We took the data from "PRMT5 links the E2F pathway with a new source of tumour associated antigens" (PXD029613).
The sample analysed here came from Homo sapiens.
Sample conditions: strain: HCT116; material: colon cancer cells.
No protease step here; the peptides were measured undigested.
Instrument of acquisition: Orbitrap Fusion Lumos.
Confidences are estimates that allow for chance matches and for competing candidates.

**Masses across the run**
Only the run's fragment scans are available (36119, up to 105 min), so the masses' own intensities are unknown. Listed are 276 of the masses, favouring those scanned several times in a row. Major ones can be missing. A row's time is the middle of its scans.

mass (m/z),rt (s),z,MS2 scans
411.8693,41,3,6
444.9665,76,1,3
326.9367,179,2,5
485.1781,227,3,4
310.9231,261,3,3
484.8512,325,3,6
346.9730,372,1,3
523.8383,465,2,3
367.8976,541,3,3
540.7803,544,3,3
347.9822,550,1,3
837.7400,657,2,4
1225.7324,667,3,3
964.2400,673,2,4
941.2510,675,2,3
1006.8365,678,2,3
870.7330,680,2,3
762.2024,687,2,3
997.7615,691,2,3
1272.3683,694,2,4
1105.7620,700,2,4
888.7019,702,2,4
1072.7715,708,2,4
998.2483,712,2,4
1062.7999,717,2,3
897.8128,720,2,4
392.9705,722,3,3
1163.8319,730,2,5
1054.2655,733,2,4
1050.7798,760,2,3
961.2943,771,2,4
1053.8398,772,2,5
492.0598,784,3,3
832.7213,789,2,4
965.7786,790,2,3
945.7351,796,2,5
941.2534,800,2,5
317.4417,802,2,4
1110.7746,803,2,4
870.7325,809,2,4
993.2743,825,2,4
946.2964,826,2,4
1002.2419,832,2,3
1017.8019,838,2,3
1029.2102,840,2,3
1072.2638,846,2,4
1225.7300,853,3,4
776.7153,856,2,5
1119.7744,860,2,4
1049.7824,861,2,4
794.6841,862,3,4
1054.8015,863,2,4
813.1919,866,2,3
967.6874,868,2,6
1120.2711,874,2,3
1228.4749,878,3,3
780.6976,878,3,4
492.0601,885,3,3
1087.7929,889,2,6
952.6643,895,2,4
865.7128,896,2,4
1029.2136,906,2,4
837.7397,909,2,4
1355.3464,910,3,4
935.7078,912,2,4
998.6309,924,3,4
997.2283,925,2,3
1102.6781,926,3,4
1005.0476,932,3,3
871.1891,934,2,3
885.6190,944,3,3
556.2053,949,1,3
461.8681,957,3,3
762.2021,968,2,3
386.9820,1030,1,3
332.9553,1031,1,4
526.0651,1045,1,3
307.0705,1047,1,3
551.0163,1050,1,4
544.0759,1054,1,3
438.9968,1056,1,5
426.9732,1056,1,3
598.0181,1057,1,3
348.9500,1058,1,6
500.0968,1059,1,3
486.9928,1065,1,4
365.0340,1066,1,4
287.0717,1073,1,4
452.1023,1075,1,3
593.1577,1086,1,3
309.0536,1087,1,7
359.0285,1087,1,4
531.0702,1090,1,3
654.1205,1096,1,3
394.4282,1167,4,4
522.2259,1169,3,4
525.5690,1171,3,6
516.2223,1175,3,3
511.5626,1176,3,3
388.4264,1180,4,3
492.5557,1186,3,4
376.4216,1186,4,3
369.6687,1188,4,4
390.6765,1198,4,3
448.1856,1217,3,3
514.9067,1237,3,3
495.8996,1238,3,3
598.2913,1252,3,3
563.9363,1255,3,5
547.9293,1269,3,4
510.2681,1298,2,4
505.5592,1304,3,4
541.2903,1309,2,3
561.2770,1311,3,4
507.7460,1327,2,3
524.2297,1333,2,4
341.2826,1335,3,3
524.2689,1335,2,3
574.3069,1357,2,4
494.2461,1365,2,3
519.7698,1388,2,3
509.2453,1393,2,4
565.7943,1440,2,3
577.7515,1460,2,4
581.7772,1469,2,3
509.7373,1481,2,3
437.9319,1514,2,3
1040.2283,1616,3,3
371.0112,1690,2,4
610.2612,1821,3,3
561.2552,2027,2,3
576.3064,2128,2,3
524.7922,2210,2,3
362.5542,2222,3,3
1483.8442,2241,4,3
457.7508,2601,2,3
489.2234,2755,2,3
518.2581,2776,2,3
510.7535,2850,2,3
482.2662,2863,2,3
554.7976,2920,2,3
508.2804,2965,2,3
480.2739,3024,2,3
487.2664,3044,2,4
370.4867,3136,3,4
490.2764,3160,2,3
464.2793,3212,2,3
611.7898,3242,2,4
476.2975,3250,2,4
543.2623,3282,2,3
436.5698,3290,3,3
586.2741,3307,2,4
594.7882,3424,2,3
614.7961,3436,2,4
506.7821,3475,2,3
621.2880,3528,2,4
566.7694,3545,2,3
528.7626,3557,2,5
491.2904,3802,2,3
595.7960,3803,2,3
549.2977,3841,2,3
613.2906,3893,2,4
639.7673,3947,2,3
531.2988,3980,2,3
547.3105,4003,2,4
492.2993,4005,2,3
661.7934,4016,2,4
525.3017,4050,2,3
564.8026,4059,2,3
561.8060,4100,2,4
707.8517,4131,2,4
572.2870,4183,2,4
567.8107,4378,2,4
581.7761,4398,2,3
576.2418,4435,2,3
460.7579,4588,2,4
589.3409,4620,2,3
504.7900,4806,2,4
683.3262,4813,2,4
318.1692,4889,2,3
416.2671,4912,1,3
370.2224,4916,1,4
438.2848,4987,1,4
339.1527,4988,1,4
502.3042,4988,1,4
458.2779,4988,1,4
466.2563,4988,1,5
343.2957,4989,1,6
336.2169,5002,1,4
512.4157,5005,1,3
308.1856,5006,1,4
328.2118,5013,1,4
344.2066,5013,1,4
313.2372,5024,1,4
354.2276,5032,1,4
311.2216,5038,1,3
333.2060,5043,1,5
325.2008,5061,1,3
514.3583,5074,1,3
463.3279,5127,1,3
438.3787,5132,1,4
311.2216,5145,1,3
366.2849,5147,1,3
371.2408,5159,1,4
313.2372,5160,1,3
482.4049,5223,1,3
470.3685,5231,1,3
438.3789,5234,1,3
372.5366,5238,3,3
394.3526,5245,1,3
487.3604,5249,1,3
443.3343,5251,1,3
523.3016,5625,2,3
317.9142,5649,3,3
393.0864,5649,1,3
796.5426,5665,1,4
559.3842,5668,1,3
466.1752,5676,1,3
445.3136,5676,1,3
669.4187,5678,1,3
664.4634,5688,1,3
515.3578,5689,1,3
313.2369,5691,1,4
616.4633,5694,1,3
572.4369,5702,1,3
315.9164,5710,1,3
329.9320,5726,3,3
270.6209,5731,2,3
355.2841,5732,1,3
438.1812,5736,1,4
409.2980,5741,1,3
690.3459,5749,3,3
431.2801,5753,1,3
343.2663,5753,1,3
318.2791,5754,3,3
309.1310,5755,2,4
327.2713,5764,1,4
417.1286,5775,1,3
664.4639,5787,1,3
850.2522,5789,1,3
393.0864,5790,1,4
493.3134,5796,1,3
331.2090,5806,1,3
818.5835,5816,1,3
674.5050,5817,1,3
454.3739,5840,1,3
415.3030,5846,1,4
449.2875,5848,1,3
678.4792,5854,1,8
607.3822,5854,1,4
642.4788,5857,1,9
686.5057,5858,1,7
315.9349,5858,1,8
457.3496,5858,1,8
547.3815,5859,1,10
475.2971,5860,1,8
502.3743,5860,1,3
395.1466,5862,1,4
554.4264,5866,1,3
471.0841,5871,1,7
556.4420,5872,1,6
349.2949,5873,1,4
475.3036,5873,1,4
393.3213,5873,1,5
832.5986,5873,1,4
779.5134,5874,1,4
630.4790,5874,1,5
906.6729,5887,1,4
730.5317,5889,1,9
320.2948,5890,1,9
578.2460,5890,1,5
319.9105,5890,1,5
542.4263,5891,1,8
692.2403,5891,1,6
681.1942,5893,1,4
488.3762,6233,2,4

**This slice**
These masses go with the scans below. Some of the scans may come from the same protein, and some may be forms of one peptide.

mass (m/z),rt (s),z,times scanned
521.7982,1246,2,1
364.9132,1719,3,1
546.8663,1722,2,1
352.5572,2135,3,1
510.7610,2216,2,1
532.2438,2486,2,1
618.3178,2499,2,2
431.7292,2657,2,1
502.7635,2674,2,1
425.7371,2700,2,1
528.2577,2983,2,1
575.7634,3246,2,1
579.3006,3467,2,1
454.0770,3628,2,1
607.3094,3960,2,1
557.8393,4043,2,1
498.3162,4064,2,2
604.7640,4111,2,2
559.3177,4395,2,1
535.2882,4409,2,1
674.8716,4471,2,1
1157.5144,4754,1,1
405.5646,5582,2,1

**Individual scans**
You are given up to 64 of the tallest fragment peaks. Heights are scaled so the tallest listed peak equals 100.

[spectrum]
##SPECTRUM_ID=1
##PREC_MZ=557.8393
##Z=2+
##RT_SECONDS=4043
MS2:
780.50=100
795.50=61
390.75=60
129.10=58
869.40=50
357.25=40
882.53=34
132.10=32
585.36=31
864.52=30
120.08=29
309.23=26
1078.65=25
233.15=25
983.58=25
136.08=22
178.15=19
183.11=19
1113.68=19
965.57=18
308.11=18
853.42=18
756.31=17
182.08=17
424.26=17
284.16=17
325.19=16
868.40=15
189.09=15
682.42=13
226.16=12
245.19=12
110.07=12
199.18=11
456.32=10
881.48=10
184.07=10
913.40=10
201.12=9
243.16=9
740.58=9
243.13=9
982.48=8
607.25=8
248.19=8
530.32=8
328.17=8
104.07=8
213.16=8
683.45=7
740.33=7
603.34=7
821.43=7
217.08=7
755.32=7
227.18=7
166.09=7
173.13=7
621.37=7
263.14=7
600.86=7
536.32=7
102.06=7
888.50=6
Ion assignments:
mz,ion
132.10,y(1) +L
233.15,y(2) +T
530.32,y(5) +PLS
585.36,b(5)
682.42,b(6) +P
795.50,b(7) +L
882.53,b(8) +S
983.58,b(9) +T
864.52,b(8)-H2O
965.57,b(9)-H2O
102.06,immonium E
Best match: TLELKPLSTL - 80% / VILQDLLSTL - 15%
Another sequence also explains some of the peaks.
From: Tetratricopeptide repeat protein 5 (TTC5, Q8N0Z6), if the peptide is right

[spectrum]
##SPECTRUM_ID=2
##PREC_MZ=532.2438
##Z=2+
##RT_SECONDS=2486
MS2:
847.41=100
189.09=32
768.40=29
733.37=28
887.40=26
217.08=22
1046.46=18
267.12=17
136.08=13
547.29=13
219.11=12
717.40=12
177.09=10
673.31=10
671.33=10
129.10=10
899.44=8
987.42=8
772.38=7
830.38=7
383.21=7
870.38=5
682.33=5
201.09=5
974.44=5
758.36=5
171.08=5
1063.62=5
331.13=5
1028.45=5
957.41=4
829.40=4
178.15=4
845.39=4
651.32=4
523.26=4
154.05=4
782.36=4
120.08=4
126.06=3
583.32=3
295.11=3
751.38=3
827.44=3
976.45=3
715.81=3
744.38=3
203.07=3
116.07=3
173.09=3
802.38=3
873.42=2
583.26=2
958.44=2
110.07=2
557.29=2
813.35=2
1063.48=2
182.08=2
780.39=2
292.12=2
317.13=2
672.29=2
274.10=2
Ion assignments:
mz,ion
177.09,y(2) +SA
292.12,y(3) +D
547.29,y(5) +RV
733.37,y(6) +W
847.41,y(7) +N
976.45,y(8) +E
217.08,b(2) +SE
331.13,b(3) +N
673.31,b(5) +WR
772.38,b(6) +V
887.40,b(7) +D
974.44,b(8) +S
274.10,y(3)-H2O
829.40,y(7)-H2O
830.38,y(7)-NH3
958.44,y(8)-H2O
870.38,b(7)-NH3
957.41,b(8)-NH3
189.09,a(2)
744.38,a(6)
203.07,int. DS
557.29,int. WRVD
Best match: SENWRVDSA - 99%
From: Low molecular weight phosphotyrosine protein phosphatase (ACP1, P24666)

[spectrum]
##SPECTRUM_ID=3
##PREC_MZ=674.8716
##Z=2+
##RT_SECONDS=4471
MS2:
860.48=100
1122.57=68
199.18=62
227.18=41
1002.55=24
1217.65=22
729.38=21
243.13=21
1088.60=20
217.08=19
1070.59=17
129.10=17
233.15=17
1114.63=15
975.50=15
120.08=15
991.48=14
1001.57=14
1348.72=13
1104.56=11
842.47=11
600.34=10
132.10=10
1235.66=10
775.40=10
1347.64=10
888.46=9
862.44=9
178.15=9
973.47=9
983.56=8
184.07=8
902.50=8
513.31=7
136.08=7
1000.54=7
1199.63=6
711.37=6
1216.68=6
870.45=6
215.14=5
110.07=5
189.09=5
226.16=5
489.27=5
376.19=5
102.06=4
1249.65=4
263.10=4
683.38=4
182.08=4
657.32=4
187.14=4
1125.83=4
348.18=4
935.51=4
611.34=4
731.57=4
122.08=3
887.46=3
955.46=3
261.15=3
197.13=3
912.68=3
Ion assignments:
mz,ion
132.10,y(1) +L
261.15,y(2) +E
348.18,y(3) +S
860.48,y(8)
975.50,y(9) +D
1122.57,y(10) +F
1235.66,y(11) +L
227.18,b(2) +IL
489.27,b(4) +FD
902.50,b(8)
1001.57,b(9) +V
1088.60,b(10) +S
1217.65,b(11) +E
243.13,y(2)-H2O
842.47,y(8)-H2O
1104.56,y(10)-H2O
983.56,b(9)-H2O
1070.59,b(10)-H2O
1199.63,b(11)-H2O
199.18,a(2)
189.09,int. TS
217.08,int. SE
226.16,int. PK
263.10,int. FD
376.19,int. LFD
513.31,int. PKTSV
600.34,int. PKTSVS
102.06,immonium E
120.08,immonium F
Best match: ILFDPKTSVSEL - 99%
From: CAP-Gly domain-containing linker protein 4 (CLIP4, Q8N3C7)

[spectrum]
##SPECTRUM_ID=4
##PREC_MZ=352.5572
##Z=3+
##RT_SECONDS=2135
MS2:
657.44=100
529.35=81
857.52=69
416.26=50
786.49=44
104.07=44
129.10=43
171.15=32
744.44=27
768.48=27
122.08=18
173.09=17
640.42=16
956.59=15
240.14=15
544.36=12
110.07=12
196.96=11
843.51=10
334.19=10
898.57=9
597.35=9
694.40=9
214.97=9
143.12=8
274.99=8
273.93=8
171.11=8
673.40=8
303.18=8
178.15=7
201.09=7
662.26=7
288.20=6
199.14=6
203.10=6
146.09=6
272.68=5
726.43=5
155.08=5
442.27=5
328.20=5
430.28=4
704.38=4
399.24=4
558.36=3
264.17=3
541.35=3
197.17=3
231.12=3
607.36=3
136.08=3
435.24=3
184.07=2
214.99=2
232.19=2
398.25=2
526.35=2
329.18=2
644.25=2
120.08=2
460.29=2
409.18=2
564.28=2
Ion assignments:
mz,ion
288.20,y(2) +RI
416.26,y(3) +Q
529.35,y(4) +I
657.44,y(5) +K
786.49,y(6) +E
857.52,y(7) +A
956.59,y(8) +V
199.14,b(2) +VV
398.25,y(3)-H2O
399.24,y(3)-NH3
640.42,y(5)-NH3
171.15,a(2)
143.12,int. VA-CO
171.11,int. VA
173.09,int. AE-CO
201.09,int. AE
329.18,int. AEK
442.27,int. AEKI
526.35,int. KIQR
Best match: VVAEKIQRI - 99%
From: AN1-type zinc finger protein 5 (ZFAND5, O76080)

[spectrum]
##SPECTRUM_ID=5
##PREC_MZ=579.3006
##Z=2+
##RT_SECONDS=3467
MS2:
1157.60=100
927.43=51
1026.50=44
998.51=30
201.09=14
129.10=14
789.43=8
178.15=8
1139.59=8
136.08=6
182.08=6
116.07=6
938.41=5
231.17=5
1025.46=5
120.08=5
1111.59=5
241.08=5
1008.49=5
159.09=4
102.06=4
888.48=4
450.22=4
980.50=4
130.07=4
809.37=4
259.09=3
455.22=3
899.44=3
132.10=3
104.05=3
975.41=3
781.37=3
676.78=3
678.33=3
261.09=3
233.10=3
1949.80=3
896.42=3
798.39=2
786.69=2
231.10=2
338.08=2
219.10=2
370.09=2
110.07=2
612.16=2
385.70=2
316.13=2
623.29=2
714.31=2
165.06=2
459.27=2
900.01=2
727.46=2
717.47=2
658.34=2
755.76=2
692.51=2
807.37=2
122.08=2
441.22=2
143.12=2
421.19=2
Ion assignments:
mz,ion
132.10,y(1) +L
231.17,y(2) +V
789.43,y(6)
459.27,y(7)^2+ +K
241.08,b(2) +(-17.03)-QE
798.39,b(6)
927.43,b(7) +E
1026.50,b(8) +V
781.37,b(6)-NH3
455.22,b(7)-H2O^2+
1008.49,b(8)-H2O
899.44,a(7)
998.51,a(8)
1157.60,p
102.06,immonium E
159.09,immonium W
Best match: (-17.03)-QEKSRWEVL - 98%
From: RAB6-interacting golgin (GORAB, Q5T7V8)

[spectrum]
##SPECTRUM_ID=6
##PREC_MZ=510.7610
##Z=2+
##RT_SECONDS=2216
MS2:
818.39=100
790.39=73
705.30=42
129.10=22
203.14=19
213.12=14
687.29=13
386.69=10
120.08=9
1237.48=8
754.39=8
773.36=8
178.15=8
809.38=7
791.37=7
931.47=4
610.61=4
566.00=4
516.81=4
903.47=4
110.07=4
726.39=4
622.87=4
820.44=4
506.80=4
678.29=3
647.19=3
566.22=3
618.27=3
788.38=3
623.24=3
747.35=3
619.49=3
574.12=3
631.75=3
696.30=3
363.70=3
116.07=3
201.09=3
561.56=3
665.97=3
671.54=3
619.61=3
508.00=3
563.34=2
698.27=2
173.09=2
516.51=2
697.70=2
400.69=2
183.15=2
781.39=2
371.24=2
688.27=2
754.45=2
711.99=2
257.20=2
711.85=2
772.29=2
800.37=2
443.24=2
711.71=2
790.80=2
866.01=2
Ion assignments:
mz,ion
203.14,y(2) +LA
820.44,y(7)
201.09,b(2) +AE
618.27,b(5) +M(+15.99)RN
705.30,b(6) +S
818.39,b(7) +I
931.47,b(8) +L
687.29,b(6)-H2O
688.27,b(6)-NH3
754.39,b(7)-CH4SO
800.37,b(7)-H2O
400.69,b(7)-H2O^2+
173.09,a(2)
790.39,a(7)
903.47,a(8)
Best match: AEM(+15.99)RNSILA - 99%
From: Programmed cell death protein 5 (PDCD5, O14737)

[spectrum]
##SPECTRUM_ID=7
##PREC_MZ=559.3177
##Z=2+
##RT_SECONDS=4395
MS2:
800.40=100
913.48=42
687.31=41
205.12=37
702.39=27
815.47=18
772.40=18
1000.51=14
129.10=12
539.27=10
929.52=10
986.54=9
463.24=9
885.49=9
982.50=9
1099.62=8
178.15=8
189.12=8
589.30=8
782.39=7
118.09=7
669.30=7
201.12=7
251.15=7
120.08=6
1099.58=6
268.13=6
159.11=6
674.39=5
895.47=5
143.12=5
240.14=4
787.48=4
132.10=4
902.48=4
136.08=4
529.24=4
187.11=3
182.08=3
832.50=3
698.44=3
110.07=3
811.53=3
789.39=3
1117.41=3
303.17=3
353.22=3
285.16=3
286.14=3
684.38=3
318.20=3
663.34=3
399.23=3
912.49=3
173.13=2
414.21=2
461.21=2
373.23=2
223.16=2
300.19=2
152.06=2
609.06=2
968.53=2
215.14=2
Ion assignments:
mz,ion
132.10,y(1) +I
189.12,y(2) +G
303.17,y(3) +N
373.23,b(3) +KLM
589.30,b(5) +SE
702.39,b(6) +I
815.47,b(7) +L
929.52,b(8) +N
986.54,b(9) +G
285.16,y(3)-H2O
286.14,y(3)-NH3
399.23,y(4)-NH3
684.38,b(6)-H2O
912.49,b(8)-NH3
968.53,b(9)-H2O
674.39,a(6)
787.48,a(7)
Best match: KLMSEILNGI - 99%
From: ATP-binding cassette sub-family C member 3 (ABCC3, O15438)

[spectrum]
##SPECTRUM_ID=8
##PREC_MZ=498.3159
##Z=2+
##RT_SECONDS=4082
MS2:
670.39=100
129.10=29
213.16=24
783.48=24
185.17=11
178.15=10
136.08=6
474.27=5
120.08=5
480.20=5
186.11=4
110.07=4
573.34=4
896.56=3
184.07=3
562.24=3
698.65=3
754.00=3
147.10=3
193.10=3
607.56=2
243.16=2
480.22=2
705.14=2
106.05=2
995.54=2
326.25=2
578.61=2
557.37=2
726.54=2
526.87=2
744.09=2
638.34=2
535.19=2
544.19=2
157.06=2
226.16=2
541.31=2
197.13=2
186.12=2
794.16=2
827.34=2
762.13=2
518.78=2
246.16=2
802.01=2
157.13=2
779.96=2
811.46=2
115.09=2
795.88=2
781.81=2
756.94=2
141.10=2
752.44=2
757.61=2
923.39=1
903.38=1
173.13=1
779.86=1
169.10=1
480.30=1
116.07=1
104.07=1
Ion assignments:
mz,ion
246.16,y(2) +RA
474.27,y(4) +LD
573.34,y(5) +V
670.39,y(6) +P
783.48,y(7) +L
896.56,y(8) +L
213.16,b(2) +VL
326.25,b(3) +L
185.17,a(2)
197.13,int. PV
Best match: VLLPVLDRA - 99%
From: Complement factor D (CFD, P00746)

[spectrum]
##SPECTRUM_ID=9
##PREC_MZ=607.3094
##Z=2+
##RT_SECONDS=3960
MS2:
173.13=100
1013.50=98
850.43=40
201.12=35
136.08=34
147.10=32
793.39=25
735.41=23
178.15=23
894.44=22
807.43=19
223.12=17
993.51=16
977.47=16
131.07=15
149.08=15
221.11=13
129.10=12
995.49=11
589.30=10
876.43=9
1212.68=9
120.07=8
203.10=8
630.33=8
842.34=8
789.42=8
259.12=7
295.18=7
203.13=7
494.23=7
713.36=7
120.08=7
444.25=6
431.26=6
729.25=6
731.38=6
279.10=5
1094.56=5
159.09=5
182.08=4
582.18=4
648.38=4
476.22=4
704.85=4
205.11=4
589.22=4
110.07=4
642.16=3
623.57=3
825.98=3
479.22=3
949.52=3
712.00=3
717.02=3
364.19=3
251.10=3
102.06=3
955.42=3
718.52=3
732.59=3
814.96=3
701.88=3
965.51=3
Ion assignments:
mz,ion
120.07,y(1) +T
221.11,y(2) +T
648.38,y(5) +KIW
735.41,y(6) +S
850.43,y(7) +D
1013.50,y(8) +Y
201.12,b(2) +SL
364.19,b(3) +Y
479.22,b(4) +D
807.43,b(7) +SKI
993.51,b(8) +W
1094.56,b(9) +T
102.06,y(1)-H2O
203.10,y(2)-H2O
995.49,y(8)-H2O
789.42,b(7)-H2O
173.13,a(2)
965.51,a(8)
251.10,int. YD-CO
279.10,int. YD
444.25,int. DSKI
494.23,int. YDSK
136.08,immonium Y
159.09,immonium W
Best match: SLYDSKIWTT - 99%
From: Protection of telomeres protein 1 (POT1, Q9NUX5)

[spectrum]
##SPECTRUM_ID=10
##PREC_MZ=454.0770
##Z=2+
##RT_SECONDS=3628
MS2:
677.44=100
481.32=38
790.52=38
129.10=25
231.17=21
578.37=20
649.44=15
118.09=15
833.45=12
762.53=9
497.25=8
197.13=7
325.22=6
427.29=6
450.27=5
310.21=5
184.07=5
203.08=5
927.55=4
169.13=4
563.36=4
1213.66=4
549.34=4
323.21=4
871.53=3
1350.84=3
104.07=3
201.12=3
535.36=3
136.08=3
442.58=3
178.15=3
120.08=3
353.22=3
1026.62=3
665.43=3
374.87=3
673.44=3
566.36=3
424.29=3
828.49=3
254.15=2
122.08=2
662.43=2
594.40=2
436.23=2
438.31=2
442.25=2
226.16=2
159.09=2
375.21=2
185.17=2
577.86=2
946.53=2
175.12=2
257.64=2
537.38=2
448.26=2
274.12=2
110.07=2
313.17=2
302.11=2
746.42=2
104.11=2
Ion assignments: -
Best match: no reliable match

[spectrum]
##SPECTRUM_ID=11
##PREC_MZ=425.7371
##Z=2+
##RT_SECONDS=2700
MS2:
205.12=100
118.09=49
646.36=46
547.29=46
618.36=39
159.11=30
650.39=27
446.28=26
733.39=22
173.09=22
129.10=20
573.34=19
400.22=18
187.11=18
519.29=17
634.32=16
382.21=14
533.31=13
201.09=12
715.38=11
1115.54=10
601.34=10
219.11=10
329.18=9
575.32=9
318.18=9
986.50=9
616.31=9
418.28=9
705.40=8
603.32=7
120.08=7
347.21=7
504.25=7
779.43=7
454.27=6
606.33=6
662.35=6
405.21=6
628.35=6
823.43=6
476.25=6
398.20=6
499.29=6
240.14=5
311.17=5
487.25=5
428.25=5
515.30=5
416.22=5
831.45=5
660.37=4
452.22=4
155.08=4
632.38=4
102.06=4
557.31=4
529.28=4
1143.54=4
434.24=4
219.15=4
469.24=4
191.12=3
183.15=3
Ion assignments:
mz,ion
118.09,y(1) +V
205.12,y(2) +S
650.39,y(6)
779.43,y(7) +E
201.09,b(2) +AE
329.18,b(3) +K
400.22,b(4) +A
547.29,b(5) +F
646.36,b(6) +V
733.39,b(7) +S
187.11,y(2)-H2O
632.38,y(6)-H2O
311.17,b(3)-H2O
382.21,b(4)-H2O
529.28,b(5)-H2O
628.35,b(6)-H2O
715.38,b(7)-H2O
173.09,a(2)
519.29,a(5)
618.36,a(6)
705.40,a(7)
191.12,int. AF-CO
219.11,int. AF
318.18,int. AFV
347.21,int. KAF
405.21,int. AFVS
446.28,int. KAFV
476.25,int. EKAF
102.06,immonium E
120.08,immonium F
Best match: AEKAFVSV - 99%
From: ATP-binding cassette sub-family C member 3 (ABCC3, O15438)

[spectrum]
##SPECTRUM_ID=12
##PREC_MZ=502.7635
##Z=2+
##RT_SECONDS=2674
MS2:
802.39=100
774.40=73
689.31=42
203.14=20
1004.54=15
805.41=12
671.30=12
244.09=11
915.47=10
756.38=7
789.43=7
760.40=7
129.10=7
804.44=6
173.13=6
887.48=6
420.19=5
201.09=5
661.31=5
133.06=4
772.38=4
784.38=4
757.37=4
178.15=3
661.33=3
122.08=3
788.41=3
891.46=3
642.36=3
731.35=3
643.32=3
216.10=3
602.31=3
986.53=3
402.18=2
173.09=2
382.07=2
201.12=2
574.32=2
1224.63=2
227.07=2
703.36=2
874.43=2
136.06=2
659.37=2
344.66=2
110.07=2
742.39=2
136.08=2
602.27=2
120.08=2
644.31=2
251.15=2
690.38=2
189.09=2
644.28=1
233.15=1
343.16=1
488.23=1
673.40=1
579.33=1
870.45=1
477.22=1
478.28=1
Compared with scan 6, the neutral mass is about 16.00 Da lighter. Recurring here: scan 6's b(2) and y(2). Shifted by that mass: scan 6's b(5) to 602.27, b(6) to 689.31, b(7) to 802.39, b(8) to 915.47, y(7) to 804.44.
Ion assignments:
mz,ion
203.14,y(2) +LA
673.40,y(6)
804.44,y(7) +M
201.09,b(2) +AE
488.23,b(4) +MR
602.27,b(5) +N
689.31,b(6) +S
802.39,b(7) +I
915.47,b(8) +L
671.30,b(6)-H2O
784.38,b(7)-H2O
173.09,a(2)
661.31,a(6)
774.40,a(7)
887.48,a(8)
173.13,int. SI-CO
201.12,int. SI
Best match: AEMRNSILA - 99%
From: Programmed cell death protein 5 (PDCD5, O14737)

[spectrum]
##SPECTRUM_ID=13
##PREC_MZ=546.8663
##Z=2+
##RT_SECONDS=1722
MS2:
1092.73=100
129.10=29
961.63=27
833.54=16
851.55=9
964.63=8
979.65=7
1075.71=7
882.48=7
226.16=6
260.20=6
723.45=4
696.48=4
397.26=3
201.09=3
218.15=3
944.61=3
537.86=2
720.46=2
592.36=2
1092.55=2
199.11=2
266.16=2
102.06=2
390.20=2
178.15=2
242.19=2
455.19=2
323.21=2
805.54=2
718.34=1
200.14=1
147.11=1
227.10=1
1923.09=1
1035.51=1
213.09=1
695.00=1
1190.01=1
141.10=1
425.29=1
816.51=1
Ion assignments:
mz,ion
260.20,y(2) +KI
397.26,y(3) +H
723.45,y(6) +NVI
851.55,y(7) +K
964.63,y(8) +L
242.19,b(2) +KL
696.48,b(6)
833.54,b(7) +H
961.63,b(8) +K
816.51,b(7)-NH3
944.61,b(8)-NH3
805.54,a(7)
537.86,p-H2O^2+
1092.73,p
Best match: KLKNVIHKI - 99%
From: Eukaryotic translation initiation factor 3 subunit B (EIF3B, P55884)

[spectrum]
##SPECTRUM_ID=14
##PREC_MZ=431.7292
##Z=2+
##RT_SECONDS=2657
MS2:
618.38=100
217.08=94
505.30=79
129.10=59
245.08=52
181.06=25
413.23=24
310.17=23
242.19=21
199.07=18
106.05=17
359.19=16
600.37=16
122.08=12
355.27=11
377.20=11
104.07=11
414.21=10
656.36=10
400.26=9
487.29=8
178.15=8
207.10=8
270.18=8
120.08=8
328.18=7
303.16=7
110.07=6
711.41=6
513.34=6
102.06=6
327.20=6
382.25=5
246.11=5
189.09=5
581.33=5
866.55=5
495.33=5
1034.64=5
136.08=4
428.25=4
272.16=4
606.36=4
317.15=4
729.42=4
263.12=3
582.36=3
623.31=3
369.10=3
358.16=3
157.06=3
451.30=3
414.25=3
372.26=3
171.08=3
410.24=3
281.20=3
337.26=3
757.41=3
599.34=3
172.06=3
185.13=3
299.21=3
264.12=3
Ion assignments:
mz,ion
106.05,y(1) +S
207.10,y(2) +T
264.12,y(3) +G
377.20,y(4) +I
505.30,y(5) +K
618.38,y(6) +I
245.08,b(2) +DE
358.16,b(3) +I
599.34,b(5) +KI
656.36,b(6) +G
757.41,b(7) +T
189.09,y(2)-H2O
246.11,y(3)-H2O
359.19,y(4)-H2O
487.29,y(5)-H2O
600.37,y(6)-H2O
729.42,y(7)-H2O
581.33,b(5)-H2O
217.08,a(2)
242.19,int. IK
272.16,int. IGT
299.21,int. KIG
355.27,int. IKI
400.26,int. KIGT
102.06,immonium E
Best match: DEIKIGTS - 99%
From: Cysteine and histidine-rich domain-containing protein 1 (CHORDC1, Q9UHD1)

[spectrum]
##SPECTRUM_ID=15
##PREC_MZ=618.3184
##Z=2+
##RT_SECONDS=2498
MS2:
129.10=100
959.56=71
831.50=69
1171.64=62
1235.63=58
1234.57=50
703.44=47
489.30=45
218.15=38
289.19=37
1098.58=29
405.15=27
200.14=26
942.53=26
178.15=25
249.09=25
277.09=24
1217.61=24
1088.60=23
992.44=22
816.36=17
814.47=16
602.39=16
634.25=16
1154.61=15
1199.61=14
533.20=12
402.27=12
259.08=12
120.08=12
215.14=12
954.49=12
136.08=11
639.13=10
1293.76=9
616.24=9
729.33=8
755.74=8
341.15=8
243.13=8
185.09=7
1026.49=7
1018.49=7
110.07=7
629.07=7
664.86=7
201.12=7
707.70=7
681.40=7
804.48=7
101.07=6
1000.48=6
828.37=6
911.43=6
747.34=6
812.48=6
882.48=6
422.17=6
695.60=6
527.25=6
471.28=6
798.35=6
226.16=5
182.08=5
Ion assignments:
mz,ion
218.15,y(2) +KA
289.19,y(3) +A
402.27,y(4) +I
489.30,y(5) +S
602.39,y(6) +L
703.44,y(7) +T
831.50,y(8) +Q
959.56,y(9) +Q
1088.60,y(10) +E
277.09,b(2) +M(+15.99)E
405.15,b(3) +Q
533.20,b(4) +Q
634.25,b(5) +T
747.34,b(6) +L
1018.49,b(9) +SIA
200.14,y(2)-H2O
201.12,y(2)-NH3
814.47,y(8)-NH3
942.53,y(9)-NH3
471.28,y(9)-H2O^2+
259.08,b(2)-H2O
341.15,b(3)-CH4SO
616.24,b(5)-H2O
729.33,b(6)-H2O
816.36,b(7)-H2O
954.49,b(9)-CH4SO
1000.48,b(9)-H2O
249.09,a(2)
1235.63,p
215.14,int. TL
101.07,immonium Q
Best match: M(+15.99)EQQTLSIAKA - 50% / M(+15.99)EQQTISIAKA - 50%
Leucine and isoleucine cannot be told apart here.
From: DNA replication licensing factor MCM5 (MCM5, P33992) (or a close relative)

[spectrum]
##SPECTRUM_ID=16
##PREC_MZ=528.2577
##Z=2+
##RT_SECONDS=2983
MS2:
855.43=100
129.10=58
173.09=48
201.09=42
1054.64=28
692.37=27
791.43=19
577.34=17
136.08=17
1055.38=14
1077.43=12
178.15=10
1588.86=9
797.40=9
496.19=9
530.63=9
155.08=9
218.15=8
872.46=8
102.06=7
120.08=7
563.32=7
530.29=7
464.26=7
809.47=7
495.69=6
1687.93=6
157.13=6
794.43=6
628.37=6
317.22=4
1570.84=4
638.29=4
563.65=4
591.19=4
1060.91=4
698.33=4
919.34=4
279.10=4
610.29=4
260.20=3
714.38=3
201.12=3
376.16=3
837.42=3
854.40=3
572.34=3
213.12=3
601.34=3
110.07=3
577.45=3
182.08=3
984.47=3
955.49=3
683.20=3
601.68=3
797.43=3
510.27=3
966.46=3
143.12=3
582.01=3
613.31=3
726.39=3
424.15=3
Ion assignments:
mz,ion
218.15,y(2) +KA
317.22,y(3) +V
464.26,y(4) +M(+15.99)
577.34,y(5) +L
692.37,y(6) +D
855.43,y(7) +Y
984.47,y(8) +E
201.09,b(2) +AE
966.46,b(8)
201.12,y(2)-NH3
628.37,y(6)-CH4SO
791.43,y(7)-CH4SO
837.42,y(7)-H2O
173.09,a(2)
279.10,int. YD
376.16,int. DLM(+15.99)
102.06,immonium E
136.08,immonium Y
Best match: AEYDLM(+15.99)VKA - 99%
From: Protocadherin Fat 1 (FAT1, Q14517)

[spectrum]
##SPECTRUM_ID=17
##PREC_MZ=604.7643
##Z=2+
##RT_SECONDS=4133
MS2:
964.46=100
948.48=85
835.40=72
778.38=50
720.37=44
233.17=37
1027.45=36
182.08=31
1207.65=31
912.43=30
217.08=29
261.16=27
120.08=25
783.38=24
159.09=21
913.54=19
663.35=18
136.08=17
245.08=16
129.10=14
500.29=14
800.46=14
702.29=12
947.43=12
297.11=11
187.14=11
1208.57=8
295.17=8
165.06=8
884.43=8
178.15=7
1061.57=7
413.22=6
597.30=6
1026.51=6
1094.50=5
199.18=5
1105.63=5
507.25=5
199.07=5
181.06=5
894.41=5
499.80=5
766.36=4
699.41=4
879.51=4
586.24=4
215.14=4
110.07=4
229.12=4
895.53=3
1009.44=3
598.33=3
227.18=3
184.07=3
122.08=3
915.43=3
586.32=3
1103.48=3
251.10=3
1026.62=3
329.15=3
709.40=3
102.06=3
Ion assignments:
mz,ion
182.08,y(1) +Y
297.11,y(2) +D
507.25,y(4) +PL
663.35,y(5) +R
778.38,y(6) +D
964.46,y(7) +W
245.08,b(2) +DE
702.29,b(5) +WDR
912.43,b(7) +PL
1027.45,b(8) +D
947.43,y(7)-NH3
894.41,b(7)-H2O
1009.44,b(8)-H2O
217.08,a(2)
884.43,a(7)
229.12,int. LD
102.06,immonium E
136.08,immonium Y
159.09,immonium W
Best match: DEWDRPLDY - 99%
From: Myelin transcription factor 1 (MYT1, Q01538)

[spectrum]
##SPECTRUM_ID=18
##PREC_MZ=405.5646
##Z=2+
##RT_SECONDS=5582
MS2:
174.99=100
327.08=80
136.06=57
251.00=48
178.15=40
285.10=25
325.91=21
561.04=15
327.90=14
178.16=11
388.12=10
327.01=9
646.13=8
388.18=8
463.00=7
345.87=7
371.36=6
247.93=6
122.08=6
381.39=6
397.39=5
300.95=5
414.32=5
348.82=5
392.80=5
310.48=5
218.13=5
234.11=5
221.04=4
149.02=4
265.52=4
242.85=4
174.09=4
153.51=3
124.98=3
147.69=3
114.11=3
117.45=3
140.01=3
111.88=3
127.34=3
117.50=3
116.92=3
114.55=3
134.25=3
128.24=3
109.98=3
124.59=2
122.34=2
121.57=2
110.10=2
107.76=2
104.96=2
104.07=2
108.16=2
Ion assignments: -
Best match: no reliable match

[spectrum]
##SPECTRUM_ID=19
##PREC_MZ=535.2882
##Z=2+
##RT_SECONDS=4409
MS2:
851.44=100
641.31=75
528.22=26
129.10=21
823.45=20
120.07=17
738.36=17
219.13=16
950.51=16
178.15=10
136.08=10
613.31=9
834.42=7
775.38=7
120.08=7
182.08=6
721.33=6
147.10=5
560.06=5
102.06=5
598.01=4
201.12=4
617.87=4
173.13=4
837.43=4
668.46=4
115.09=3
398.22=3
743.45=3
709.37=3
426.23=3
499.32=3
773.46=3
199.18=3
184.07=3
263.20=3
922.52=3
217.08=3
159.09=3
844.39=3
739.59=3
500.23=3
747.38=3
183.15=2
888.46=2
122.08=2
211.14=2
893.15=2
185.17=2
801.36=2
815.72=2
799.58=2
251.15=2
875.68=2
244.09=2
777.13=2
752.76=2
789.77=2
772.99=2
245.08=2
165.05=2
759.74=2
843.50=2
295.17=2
Ion assignments:
mz,ion
120.07,y(1) +T
219.13,y(2) +V
244.09,b(2) +NE
528.22,b(4) +FH
641.31,b(5) +I
738.36,b(6) +P
851.44,b(7) +L
426.23,b(7)^2+
950.51,b(8) +V
102.06,y(1)-H2O
201.12,y(2)-H2O
721.33,b(6)-NH3
834.42,b(7)-NH3
500.23,a(4)
613.31,a(5)
823.45,a(7)
922.52,a(8)
183.15,int. IP-CO
211.14,int. IP
251.15,int. HI
398.22,int. FHI
120.08,immonium F
Best match: NEFHIPLVT - 99%
From: DNA-directed RNA polymerase III subunit RPC1 (POLR3A, O14802)

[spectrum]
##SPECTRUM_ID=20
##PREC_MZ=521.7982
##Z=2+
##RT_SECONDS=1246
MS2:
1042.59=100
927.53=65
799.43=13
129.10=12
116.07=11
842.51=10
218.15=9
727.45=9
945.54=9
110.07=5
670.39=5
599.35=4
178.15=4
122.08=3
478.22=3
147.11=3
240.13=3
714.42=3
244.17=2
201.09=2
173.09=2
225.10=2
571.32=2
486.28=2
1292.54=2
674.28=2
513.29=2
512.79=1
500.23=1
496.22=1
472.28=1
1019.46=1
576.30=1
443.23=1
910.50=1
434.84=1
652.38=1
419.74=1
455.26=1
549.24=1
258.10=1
Ion assignments:
mz,ion
116.07,y(1) +P
244.17,y(2) +K
472.28,y(4) +VE
714.42,y(6) +NK
842.51,y(7) +K
486.28,y(8)^2+ +E
201.09,b(2) +AE
443.23,b(4) +KN
571.32,b(5) +K
670.39,b(6) +V
799.43,b(7) +E
927.53,b(8) +K
652.38,b(6)-H2O
910.50,b(8)-NH3
455.26,b(8)-H2O^2+
173.09,a(2)
512.79,p-H2O^2+
513.29,p-NH3^2+
1042.59,p
Best match: AEKNKVEKP - 99%
From: Ligand-dependent nuclear receptor-interacting factor 1 (LRIF1, Q5T3J3)

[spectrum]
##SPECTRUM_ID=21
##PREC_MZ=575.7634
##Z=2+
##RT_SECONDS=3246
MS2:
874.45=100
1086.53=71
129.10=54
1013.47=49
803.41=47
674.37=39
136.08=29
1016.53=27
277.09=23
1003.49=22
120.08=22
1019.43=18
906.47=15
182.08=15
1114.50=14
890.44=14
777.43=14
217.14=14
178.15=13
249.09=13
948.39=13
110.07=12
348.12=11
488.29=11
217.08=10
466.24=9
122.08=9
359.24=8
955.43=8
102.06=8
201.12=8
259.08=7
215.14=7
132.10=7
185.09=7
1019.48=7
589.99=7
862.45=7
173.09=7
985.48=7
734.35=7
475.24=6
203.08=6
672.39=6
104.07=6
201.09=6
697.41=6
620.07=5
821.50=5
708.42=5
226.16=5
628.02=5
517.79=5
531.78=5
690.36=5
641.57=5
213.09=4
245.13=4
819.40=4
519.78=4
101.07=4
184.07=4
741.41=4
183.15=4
Ion assignments:
mz,ion
132.10,y(1) +L
488.29,y(4) +REA
674.37,y(5) +W
803.41,y(6) +E
874.45,y(7) +A
1003.49,y(8) +E
277.09,b(2) +M(+15.99)E
348.12,b(3) +A
948.39,b(7)
1019.43,b(8) +A
985.48,y(8)-H2O
213.09,b(2)-CH4SO
259.08,b(2)-H2O
955.43,b(8)-CH4SO
249.09,a(2)
102.06,immonium E
Best match: M(+15.99)EAEWREAL - 99%
From: UPF0488 protein C8orf33 (C8orf33, Q9H7E9)

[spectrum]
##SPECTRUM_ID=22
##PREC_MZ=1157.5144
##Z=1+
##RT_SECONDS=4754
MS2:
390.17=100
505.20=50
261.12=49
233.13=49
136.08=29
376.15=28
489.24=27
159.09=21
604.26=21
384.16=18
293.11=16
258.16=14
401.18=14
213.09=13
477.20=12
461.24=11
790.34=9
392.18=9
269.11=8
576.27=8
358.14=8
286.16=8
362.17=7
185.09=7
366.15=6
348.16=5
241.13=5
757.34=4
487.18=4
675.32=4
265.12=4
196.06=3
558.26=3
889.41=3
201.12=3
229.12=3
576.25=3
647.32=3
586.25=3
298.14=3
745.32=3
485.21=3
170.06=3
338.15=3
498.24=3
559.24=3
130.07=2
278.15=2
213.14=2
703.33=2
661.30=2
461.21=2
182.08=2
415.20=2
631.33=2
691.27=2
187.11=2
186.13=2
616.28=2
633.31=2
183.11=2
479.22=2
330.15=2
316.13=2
Ion assignments:
mz,ion
182.08,y(1) +Y
269.11,y(2) +S
757.34,y(6)
286.16,b(2) +WV
401.18,b(3) +D
498.24,b(4) +P
661.30,b(5) +Y
790.34,b(6) +E
889.41,b(7) +V
479.22,y(4)-H2O
258.16,a(2)
633.31,a(5)
136.08,immonium Y
159.09,immonium W
Best match: WVDPYEVSY - 99%
From: Protein BTG2 (BTG2, P78543) (or a close relative)

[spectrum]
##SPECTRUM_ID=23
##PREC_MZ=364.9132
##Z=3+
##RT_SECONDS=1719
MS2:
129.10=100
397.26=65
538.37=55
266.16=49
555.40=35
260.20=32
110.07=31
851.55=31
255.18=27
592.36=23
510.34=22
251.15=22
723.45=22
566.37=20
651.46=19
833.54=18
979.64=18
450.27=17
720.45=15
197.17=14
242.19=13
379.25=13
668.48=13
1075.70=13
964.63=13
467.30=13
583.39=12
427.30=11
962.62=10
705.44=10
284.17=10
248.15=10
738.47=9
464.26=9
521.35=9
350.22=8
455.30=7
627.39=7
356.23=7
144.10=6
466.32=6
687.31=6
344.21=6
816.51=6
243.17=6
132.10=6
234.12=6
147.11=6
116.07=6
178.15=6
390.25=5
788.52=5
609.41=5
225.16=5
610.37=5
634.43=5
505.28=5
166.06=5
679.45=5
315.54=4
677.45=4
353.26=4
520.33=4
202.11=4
Same neutral mass as scan 13, in a different charge state and at about the same time. Shared peaks include that scan's b(2), b(7), y(2), y(3), y(6), y(7) and y(8).
Ion assignments:
mz,ion
132.10,y(1) +I
260.20,y(2) +K
397.26,y(3) +H
510.34,y(4) +I
609.41,y(5) +V
723.45,y(6) +N
851.55,y(7) +K
964.63,y(8) +L
242.19,b(2) +KL
583.39,b(5) +KNV
833.54,b(7) +IH
243.17,y(2)-NH3
379.25,y(3)-H2O
225.16,b(2)-NH3
353.26,b(3)-NH3
466.32,b(4)-H2O
467.30,b(4)-NH3
566.37,b(5)-NH3
679.45,b(6)-NH3
816.51,b(7)-NH3
555.40,a(5)
350.22,int. VIH
356.23,int. LKN
455.30,int. LKNV
464.26,int. NVIH
110.07,immonium H
Best match: KLKNVIHKI - 99%
From: Eukaryotic translation initiation factor 3 subunit B (EIF3B, P55884)

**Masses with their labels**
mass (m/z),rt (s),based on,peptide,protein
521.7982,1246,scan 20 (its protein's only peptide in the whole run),AEKNKVEKP,LRIF1 (rests on one peptide)
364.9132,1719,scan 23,KLKNVIHKI,EIF3B
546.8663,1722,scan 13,KLKNVIHKI,EIF3B
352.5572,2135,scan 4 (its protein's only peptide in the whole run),VVAEKIQRI,ZFAND5 (rests on one peptide)
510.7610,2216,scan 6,AEM(+15.99)RNSILA,PDCD5
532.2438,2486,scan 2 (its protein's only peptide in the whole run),SENWRVDSA,ACP1 (rests on one peptide)
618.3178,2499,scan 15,M(+15.99)EQQTLSIAKA (I or L uncertain),MCM5 (or a close relative)
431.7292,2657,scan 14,DEIKIGTS,CHORDC1
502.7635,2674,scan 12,AEMRNSILA,PDCD5
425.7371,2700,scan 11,AEKAFVSV,ABCC3
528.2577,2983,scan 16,AEYDLM(+15.99)VKA,FAT1
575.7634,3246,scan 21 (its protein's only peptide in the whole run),M(+15.99)EAEWREAL,C8orf33 (rests on one peptide)
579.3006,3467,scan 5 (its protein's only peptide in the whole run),(-17.03)-QEKSRWEVL,GORAB (rests on one peptide)
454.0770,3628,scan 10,no label,-
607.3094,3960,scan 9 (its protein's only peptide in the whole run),SLYDSKIWTT,POT1 (rests on one peptide)
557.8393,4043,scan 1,TLELKPLSTL (uncertain),"TTC5, if the peptide is right"
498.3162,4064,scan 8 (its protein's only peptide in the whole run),VLLPVLDRA,CFD (rests on one peptide)
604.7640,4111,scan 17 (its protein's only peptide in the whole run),DEWDRPLDY,MYT1 (rests on one peptide)
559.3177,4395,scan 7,KLMSEILNGI,ABCC3
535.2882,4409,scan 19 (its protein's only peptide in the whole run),NEFHIPLVT,POLR3A (rests on one peptide)
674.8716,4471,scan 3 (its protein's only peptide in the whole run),ILFDPKTSVSEL,CLIP4 (rests on one peptide)
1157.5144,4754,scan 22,WVDPYEVSY,BTG2 (or a close relative)
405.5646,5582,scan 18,no label,-

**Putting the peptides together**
- Scans 7 and 11: 2 peptides of ATP-binding cassette sub-family C member 3 (ABCC3, O15438). These scans cover residues 489-498 and 565-572 of its 1527 residues.